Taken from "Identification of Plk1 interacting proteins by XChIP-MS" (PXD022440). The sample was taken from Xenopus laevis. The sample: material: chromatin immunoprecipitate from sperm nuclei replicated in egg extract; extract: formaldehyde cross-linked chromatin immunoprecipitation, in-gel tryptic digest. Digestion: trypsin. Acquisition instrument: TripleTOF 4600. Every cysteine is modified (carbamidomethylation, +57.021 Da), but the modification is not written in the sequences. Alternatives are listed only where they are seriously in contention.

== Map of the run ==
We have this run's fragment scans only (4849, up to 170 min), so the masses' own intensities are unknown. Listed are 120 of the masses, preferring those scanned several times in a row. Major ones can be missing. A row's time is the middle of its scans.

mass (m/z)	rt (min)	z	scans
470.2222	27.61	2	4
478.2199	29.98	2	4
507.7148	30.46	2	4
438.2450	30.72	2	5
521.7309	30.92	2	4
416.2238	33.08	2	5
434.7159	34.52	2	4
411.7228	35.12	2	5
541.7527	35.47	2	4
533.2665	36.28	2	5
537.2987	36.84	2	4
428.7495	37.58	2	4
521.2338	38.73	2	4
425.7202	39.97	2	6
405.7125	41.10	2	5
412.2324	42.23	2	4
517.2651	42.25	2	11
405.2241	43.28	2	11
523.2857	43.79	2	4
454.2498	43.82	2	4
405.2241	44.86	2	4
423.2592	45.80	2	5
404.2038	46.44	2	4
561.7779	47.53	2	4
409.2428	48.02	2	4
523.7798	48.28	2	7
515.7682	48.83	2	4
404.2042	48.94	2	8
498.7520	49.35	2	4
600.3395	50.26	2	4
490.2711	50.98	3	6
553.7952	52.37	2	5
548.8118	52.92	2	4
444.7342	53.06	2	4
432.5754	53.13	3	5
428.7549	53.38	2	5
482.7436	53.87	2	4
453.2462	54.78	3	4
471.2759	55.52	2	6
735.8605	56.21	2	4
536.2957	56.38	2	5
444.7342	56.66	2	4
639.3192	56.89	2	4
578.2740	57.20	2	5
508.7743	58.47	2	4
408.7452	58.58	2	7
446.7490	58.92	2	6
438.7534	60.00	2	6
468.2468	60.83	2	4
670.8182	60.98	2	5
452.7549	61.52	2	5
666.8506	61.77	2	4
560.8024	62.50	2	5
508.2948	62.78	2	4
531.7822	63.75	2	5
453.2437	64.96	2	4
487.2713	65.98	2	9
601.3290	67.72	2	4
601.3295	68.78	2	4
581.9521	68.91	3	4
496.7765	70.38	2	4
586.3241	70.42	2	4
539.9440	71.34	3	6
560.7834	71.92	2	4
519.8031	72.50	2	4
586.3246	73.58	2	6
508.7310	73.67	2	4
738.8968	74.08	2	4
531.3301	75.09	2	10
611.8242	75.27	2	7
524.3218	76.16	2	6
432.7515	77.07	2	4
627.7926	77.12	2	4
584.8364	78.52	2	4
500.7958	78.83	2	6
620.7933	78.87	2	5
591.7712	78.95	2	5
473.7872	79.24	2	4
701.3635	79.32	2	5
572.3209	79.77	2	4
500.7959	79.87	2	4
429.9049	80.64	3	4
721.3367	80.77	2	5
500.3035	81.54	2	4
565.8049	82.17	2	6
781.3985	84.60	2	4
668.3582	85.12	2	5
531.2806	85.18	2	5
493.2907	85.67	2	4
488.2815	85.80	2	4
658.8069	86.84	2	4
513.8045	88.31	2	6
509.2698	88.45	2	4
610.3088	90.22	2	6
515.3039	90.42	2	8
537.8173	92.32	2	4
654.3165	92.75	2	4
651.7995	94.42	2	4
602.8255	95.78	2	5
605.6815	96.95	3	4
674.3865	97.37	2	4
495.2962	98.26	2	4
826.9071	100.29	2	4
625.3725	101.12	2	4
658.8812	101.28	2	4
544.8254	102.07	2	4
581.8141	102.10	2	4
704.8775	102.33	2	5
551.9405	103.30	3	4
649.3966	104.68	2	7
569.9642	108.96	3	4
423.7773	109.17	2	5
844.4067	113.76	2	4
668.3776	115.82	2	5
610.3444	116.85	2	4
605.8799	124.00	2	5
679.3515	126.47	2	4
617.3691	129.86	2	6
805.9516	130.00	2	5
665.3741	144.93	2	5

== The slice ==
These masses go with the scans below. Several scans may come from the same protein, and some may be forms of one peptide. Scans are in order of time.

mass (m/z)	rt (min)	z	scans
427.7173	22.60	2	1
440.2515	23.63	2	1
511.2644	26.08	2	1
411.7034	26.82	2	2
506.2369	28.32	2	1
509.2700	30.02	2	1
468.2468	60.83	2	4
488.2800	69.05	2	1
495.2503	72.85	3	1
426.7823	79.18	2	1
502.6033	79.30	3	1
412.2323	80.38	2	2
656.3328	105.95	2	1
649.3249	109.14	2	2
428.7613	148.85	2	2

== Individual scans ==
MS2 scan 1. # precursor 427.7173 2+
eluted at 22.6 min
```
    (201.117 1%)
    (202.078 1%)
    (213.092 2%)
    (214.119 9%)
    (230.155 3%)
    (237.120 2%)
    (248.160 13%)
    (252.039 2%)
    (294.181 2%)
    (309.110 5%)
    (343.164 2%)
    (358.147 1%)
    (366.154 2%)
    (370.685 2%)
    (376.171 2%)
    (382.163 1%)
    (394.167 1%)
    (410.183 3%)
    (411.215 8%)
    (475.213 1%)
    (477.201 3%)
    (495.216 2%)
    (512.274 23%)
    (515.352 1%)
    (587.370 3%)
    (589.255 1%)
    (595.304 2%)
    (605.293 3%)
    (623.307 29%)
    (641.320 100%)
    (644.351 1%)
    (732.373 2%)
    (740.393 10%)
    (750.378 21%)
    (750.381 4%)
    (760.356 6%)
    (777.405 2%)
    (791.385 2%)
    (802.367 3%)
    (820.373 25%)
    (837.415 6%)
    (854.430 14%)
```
Rank 1: NVETYTK
Confidence in the match: 95%
Matched peaks: 641.32 is y5, 623.31 is y5-H2O, 512.27 is y4, 854.43 is p, 248.16 is y2, 740.39 is y6, 214.12 is b2, 230.16 is y2-H2O, 343.16 is b3, 394.17 is int(ETY), 589.26 is b5-H2O

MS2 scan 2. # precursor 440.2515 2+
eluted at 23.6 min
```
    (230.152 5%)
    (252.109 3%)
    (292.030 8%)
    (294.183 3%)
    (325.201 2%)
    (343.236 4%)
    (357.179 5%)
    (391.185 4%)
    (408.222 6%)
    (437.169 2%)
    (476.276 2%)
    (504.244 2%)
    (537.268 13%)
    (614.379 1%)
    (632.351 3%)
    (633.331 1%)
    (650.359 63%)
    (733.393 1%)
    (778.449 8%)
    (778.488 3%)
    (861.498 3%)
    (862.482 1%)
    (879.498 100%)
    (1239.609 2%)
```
Rank 1: TKIENFK
Confidence in the match: 99%
Matched peaks: 879.50 is p, 650.36 is y5, 537.27 is y4, 778.45 is y6, 408.22 is y3, 357.18 is int(IEN), 230.15 is b2, 343.24 is b3, 294.18 is y2, 632.35 is y5-H2O, 633.33 is y5-NH3, 733.39 is b6

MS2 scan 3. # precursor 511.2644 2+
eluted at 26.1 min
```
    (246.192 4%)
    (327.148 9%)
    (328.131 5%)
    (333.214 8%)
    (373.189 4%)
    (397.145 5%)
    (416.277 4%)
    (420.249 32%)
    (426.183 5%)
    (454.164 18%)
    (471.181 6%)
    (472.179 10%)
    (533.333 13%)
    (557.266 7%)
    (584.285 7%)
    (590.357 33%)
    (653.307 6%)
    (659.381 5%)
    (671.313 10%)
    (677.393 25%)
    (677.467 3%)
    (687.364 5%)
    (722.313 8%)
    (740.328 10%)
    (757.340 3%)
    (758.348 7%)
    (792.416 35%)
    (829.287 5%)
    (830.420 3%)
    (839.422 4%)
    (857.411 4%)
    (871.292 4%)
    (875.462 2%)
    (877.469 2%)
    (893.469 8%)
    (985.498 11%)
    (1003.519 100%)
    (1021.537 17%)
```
Rank 1: QTDSGISSVK
Confidence in the match: 99%
Matched peaks: 792.42 is y8, 590.36 is y6, 420.25 is y4, 677.39 is y7, 533.33 is y5, 333.21 is y3, 893.47 is y9, 659.38 is y7-H2O, 857.41 is b9-H2O, 875.46 is y9-H2O

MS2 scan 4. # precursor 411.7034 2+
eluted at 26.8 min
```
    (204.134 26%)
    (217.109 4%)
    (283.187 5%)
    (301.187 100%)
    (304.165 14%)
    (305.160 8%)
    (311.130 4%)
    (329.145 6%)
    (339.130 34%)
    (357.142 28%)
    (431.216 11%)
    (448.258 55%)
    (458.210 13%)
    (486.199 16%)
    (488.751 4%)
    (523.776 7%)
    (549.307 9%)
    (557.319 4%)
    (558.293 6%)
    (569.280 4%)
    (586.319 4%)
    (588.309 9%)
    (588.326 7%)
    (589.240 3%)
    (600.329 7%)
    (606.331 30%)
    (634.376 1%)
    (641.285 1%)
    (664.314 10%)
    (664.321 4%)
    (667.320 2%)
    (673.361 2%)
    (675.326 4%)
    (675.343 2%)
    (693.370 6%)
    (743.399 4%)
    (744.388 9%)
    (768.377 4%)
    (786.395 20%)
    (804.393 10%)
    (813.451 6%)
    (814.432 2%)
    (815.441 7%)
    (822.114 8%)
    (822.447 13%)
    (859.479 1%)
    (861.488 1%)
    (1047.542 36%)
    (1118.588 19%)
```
Rank 1: ESGTFPGK
Confidence in the match: 99%
Matched peaks: 301.19 is y3, 448.26 is y4, 606.33 is y6, 357.14 is b4-H2O, 204.13 is y2, 588.31 is y6-H2O, 549.31 is y5, 693.37 is y7, 675.34 is y7-H2O

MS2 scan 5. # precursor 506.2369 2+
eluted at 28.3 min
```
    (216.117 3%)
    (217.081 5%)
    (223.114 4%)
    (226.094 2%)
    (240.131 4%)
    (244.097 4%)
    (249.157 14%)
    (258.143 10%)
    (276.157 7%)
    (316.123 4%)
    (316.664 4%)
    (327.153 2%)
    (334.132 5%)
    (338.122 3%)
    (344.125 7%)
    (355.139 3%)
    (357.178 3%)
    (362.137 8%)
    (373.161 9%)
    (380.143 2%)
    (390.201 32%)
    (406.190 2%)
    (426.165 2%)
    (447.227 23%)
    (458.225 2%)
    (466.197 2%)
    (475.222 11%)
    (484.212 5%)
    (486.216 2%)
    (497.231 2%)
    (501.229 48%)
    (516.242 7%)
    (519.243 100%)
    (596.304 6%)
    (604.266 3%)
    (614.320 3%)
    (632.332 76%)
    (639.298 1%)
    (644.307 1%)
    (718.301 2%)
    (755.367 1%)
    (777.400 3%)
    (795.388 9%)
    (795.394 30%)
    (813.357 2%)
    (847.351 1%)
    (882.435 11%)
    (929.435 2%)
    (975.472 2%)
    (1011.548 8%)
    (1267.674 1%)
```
Rank 1: ESYIENEK
Confidence in the match: 99%
Matched peaks: 519.24 is y4, 632.33 is y5, 501.23 is y4-H2O, 390.20 is y3, 475.22 is b4-H2O, 882.44 is y7, 258.14 is y2-H2O, 795.39 is y6, 362.14 is b3-H2O, 276.16 is y2, 217.08 is b2, 316.66 is y5²⁺, 614.32 is y5-H2O, 357.18 is int(IEN), 604.27 is b5-H2O, 380.14 is b3, 718.30 is b6-H2O, 497.23 is p-H2O²⁺, 847.35 is b7-H2O

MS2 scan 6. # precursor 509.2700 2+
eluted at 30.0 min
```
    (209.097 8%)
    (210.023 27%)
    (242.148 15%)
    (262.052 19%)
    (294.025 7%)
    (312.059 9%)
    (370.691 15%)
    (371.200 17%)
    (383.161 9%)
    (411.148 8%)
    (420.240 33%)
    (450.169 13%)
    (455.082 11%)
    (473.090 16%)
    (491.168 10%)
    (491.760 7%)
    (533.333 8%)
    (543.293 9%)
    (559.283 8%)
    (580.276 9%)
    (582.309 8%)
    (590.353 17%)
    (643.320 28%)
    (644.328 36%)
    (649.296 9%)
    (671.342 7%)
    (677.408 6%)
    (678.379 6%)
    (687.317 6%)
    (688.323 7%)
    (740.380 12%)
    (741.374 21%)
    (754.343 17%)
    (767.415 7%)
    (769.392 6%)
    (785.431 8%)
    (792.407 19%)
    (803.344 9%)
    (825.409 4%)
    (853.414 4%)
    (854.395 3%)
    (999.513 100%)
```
Rank 1: QPDSGISSVK
Confidence in the match: 90%
Matched peaks: 420.24 is y4, 792.41 is y8, 754.34 is b8-H2O, 590.35 is y6, 580.28 is b6-H2O, 411.15 is b4-NH3, 533.33 is y5, 853.41 is b9-H2O, 854.40 is b9-NH3

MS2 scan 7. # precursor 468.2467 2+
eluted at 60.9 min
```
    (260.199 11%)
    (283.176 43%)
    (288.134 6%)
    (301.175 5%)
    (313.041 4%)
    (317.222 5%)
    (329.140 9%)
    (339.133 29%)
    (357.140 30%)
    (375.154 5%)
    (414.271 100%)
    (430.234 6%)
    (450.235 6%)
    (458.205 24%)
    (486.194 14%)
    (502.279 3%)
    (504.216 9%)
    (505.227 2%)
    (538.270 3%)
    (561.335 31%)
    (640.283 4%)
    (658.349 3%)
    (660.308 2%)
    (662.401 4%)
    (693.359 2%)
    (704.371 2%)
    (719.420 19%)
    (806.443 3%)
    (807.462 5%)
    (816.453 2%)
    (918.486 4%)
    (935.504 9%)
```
Relative to scan 4, the neutral mass is about 113.09 Da heavier. Shifted by that mass: that scan's y2 to 317.22 (y3 here), y3 to 414.27 (y4 here), y4 to 561.34 (y5 here), y5 to 662.40 (y6 here), y6 to 719.42 (y7 here).
Rank 1: ESGTFPGKI
Confidence in the match: 99%
Matched peaks: 414.27 is y4, 283.18 is int(PGK), 561.34 is y5, 357.14 is b4-H2O, 719.42 is y7, 260.20 is y2, 504.22 is b5-H2O, 317.22 is y3, 375.15 is b4, 662.40 is y6, 806.44 is y8

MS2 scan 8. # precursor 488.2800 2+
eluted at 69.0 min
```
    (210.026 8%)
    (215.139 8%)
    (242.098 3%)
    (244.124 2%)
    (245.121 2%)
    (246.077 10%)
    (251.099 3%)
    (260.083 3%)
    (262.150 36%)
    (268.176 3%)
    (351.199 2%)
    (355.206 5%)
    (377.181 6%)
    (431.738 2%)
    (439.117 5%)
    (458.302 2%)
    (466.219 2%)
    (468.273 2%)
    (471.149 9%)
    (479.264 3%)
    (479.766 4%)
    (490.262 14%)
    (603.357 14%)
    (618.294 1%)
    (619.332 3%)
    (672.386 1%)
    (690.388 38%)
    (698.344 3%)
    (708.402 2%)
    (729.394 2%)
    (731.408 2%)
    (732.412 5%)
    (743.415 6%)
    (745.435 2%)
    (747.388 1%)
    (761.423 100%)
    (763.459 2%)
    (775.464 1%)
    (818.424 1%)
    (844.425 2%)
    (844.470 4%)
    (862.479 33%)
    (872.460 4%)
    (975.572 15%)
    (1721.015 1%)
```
Rank 1: ITASLLDSR
Confidence in the match: 99%
Matched peaks: 761.42 is y7, 690.39 is y6, 262.15 is y2, 862.48 is y8, 603.36 is y5, 490.26 is y4, 215.14 is b2, 377.18 is y3, 743.42 is y7-H2O, 355.21 is b4-H2O, 479.77 is p-NH3²⁺, 844.47 is y8-H2O, 479.26 is p-H2O²⁺, 245.12 is y2-NH3, 431.74 is y8²⁺, 468.27 is b5-H2O, 672.39 is y6-H2O

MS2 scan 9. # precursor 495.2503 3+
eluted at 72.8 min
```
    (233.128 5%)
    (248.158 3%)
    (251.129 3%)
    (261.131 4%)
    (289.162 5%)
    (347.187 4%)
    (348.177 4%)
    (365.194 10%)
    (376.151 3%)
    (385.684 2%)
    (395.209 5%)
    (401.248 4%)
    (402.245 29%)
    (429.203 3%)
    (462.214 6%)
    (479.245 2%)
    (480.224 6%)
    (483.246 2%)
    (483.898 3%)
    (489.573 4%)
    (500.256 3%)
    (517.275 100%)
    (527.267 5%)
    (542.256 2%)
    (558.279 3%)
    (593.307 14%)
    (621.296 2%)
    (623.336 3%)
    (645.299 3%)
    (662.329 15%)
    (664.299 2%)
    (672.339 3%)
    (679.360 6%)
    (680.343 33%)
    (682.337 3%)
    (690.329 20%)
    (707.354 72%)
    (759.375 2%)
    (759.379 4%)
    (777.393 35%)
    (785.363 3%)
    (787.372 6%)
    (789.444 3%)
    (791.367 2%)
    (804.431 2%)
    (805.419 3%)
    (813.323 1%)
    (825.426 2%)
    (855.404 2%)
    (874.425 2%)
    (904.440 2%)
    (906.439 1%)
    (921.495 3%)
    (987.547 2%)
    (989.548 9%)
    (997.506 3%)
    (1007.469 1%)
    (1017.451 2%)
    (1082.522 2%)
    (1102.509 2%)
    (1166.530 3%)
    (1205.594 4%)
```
Rank 1: NIHLDNPYDINR
Confidence in the match: 98%
Matched peaks: 517.28 is y4, 707.35 is b6, 777.39 is y6, 680.34 is y5, 402.25 is y3, 690.33 is b6-NH3, 662.33 is y5-H2O, 593.31 is b5, 365.19 is b3, 787.37 is b7-NH3, 679.36 is a6, 480.22 is int(HLDN), 289.16 is y2, 759.38 is y6-H2O, 347.19 is b3-H2O, 489.57 is p-NH3³⁺, 376.15 is int(PYD), 500.26 is y4-NH3, 1102.51 is y9-NH3

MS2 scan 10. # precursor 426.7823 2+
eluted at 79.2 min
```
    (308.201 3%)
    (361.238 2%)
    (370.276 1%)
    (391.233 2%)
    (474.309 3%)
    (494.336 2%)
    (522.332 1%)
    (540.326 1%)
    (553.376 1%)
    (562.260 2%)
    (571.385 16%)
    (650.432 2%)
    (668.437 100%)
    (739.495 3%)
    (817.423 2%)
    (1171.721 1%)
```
Rank 1: LAPPLTIK
Confidence in the match: 90%
Matched peaks: 668.44 is y6, 571.39 is y5, 474.31 is b5-H2O, 361.24 is y3, 650.43 is y6-H2O, 522.33 is int(PPLTI), 553.38 is y5-H2O

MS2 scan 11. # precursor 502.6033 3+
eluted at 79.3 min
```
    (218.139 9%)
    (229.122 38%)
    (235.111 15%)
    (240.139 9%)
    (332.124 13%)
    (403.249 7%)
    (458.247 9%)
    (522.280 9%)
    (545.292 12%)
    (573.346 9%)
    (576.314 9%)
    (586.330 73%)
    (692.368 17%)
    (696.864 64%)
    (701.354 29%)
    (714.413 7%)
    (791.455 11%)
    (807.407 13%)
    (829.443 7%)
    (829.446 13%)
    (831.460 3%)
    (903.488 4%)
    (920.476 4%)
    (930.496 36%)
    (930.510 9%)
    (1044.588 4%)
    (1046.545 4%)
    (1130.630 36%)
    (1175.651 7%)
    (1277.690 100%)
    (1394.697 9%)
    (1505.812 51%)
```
Rank 1: LDFSITKDPAAEAK
Confidence in the match: 99%
Matched peaks: 1277.69 is y12, 586.33 is y6, 696.86 is y13²⁺, 1505.81 is p, 229.12 is b2, 930.50 is y9, 1130.63 is y11, 701.35 is y7, 235.11 is int(FS), 522.28 is y10²⁺, 240.14 is int(PAA), 576.31 is b5, 829.44 is y8, 920.48 is b8

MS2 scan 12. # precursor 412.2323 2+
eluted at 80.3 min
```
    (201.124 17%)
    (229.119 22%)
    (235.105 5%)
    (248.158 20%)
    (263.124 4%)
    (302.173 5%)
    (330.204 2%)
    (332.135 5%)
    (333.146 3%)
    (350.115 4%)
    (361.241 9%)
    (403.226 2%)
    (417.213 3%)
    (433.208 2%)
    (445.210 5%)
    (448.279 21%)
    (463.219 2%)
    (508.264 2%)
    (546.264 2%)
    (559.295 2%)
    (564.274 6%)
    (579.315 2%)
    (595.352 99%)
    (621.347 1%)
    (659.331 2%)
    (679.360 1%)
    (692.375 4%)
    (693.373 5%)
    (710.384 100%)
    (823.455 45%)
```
Relative to scan 11, the neutral mass is about 682.34 Da lighter. Shared peaks include scan 11's b2. Moved by the same mass: scan 11's y9 to 248.16 (y2 here), y12 to 595.35 (y5 here).
Rank 1: LDFSITK
Confidence in the match: 99%
Matched peaks: 710.38 is y6, 595.35 is y5, 823.46 is p, 229.12 is b2, 448.28 is y4, 248.16 is y2, 201.12 is a2, 361.24 is y3, 302.17 is int(SIT), 445.21 is b4-H2O, 692.38 is y6-H2O, 463.22 is b4, 403.23 is p-H2O²⁺, 659.33 is b6-H2O

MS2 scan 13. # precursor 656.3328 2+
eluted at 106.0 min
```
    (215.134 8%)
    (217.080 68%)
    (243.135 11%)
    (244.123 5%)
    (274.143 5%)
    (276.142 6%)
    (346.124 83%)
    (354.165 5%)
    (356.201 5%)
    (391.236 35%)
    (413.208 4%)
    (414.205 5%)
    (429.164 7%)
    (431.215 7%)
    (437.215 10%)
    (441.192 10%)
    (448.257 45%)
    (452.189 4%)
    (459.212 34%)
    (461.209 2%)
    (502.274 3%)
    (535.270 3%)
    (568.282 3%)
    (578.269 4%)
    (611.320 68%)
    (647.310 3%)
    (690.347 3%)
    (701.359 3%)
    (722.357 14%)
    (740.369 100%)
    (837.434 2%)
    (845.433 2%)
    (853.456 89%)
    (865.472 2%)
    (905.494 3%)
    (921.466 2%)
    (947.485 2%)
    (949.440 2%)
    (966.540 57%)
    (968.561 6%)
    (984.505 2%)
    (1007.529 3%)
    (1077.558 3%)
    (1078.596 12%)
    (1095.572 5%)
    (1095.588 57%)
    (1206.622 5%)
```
Rank 1: SEELIEYGPFK
Confidence in the match: 99%
Matched peaks: 740.37 is y6, 853.46 is y7, 346.12 is b3, 217.08 is b2, 611.32 is y5, 966.54 is y8, 448.26 is y4, 391.24 is y3, 459.21 is b4, 722.36 is y6-H2O, 243.14 is int(EL), 441.19 is b4-H2O, 431.22 is a4, 1206.62 is y10-H2O, 1095.57 is y9, 647.31 is p-H2O²⁺, 1077.56 is y9-H2O

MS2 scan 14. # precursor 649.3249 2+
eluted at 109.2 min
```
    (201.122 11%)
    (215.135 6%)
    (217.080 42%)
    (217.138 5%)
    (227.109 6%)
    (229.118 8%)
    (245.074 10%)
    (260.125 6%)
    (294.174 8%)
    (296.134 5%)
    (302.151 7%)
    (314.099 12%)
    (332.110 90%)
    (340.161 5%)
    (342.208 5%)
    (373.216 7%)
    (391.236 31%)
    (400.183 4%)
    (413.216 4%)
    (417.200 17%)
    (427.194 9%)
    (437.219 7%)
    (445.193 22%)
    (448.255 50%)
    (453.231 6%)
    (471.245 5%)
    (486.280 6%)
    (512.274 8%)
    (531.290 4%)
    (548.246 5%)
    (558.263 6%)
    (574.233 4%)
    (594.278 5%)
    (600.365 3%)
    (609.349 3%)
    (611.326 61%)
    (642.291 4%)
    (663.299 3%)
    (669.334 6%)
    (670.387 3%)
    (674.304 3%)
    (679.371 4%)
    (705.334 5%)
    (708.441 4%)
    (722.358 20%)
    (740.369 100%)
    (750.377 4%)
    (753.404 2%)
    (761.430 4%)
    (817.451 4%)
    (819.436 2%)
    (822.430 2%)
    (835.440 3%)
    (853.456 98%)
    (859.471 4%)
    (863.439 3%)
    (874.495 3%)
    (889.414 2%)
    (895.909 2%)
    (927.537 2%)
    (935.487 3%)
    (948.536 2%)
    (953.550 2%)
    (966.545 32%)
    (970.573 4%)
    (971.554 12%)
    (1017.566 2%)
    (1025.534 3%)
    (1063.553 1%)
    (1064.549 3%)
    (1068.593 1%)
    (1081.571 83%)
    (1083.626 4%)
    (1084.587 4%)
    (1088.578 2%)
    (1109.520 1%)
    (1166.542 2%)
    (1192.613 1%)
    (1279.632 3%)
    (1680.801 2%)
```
Rank 1: SEDLIEYGPFK
Confidence in the match: 99%
Matched peaks: 740.37 is y6, 853.46 is y7, 332.11 is b3, 1081.57 is y9, 611.33 is y5, 448.26 is y4, 217.08 is b2, 966.55 is y8, 391.24 is y3, 445.19 is b4, 722.36 is y6-H2O, 417.20 is a4, 314.10 is b3-H2O, 427.19 is b4-H2O, 229.12 is int(DL), 302.15 is int(GPF), 471.25 is int(EDLI), 1064.55 is y9-NH3, 835.44 is y7-H2O, 889.41 is b8-H2O, 948.54 is y8-H2O, 1063.55 is y9-H2O, 1192.61 is y10-H2O

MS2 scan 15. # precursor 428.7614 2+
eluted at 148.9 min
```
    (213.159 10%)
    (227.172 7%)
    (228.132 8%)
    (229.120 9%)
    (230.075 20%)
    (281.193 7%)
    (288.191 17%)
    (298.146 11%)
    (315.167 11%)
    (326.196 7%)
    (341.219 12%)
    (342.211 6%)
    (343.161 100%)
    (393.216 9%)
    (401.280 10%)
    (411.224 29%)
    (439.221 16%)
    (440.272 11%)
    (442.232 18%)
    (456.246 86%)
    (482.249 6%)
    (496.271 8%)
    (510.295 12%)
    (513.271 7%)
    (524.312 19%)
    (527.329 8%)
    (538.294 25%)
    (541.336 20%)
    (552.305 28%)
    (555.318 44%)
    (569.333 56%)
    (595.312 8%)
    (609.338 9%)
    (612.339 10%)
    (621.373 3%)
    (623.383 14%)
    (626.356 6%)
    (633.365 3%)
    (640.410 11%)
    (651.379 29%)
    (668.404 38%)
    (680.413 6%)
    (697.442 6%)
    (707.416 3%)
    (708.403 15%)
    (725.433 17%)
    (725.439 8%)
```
Rank 1: IDNILVGL
Confidence in the match: 99%
Matched peaks: 343.16 is b3, 456.25 is b4, 569.33 is b5, 668.40 is b6, 651.38 is b6-NH3, 552.31 is b5-NH3, 541.34 is a5, 288.19 is y3, 725.43 is b7, 439.22 is b4-NH3, 708.40 is b7-NH3, 341.22 is int(NIL), 315.17 is a3, 640.41 is a6, 213.16 is int(LV), 401.28 is y4, 229.12 is b2, 707.42 is b7-H2O

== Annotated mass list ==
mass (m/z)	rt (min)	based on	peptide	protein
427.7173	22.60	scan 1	NVETYTK	rpn1.L
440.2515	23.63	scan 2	TKIENFK	Cytochrome c oxidase subunit (Q6NTR9)
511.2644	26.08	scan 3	QTDSGISSVK	rpn1.L
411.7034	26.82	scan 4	ESGTFPGK	Cytochrome c oxidase subunit (Q6NTR9)
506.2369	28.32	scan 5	ESYIENEK	rpn1.L
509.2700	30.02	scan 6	QPDSGISSVK	a variant or close relative of rpn1.L
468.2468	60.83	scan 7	ESGTFPGKI	Cytochrome c oxidase subunit (Q6NTR9)
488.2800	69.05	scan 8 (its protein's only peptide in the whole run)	ITASLLDSR	MPN domain-containing protein (A0A974D2V8) (rests on one peptide)
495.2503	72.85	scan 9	NIHLDNPYDINR	a variant or close relative of rpn1.L
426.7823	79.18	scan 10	LAPPLTIK	Ornithine aminotransferase, mitochondrial (A0A974CBI1)
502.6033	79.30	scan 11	LDFSITKDPAAEAK	rpn1.L
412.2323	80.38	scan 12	LDFSITK	rpn1.L
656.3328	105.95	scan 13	SEELIEYGPFK	a variant or close relative of rpn1.L
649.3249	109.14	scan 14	SEDLIEYGPFK	rpn1.L
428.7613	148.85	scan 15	IDNILVGL	rpn1.L

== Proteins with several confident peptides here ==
- Scans 1, 3, 5, 6, 9, 11, 12, 13, 14 and 15: 10 peptides of Dolichyl-diphosphooligosaccharide--protein glycosyltransferase subunit 1 (rpn1.L, Q7ZXV2) or of its close relatives.
- Scans 2, 4 and 7: 3 peptides of Cytochrome c oxidase subunit (MGC82428, Q6NTR9). These scans cover residues 7-13 and 78-86 of its 86 residues.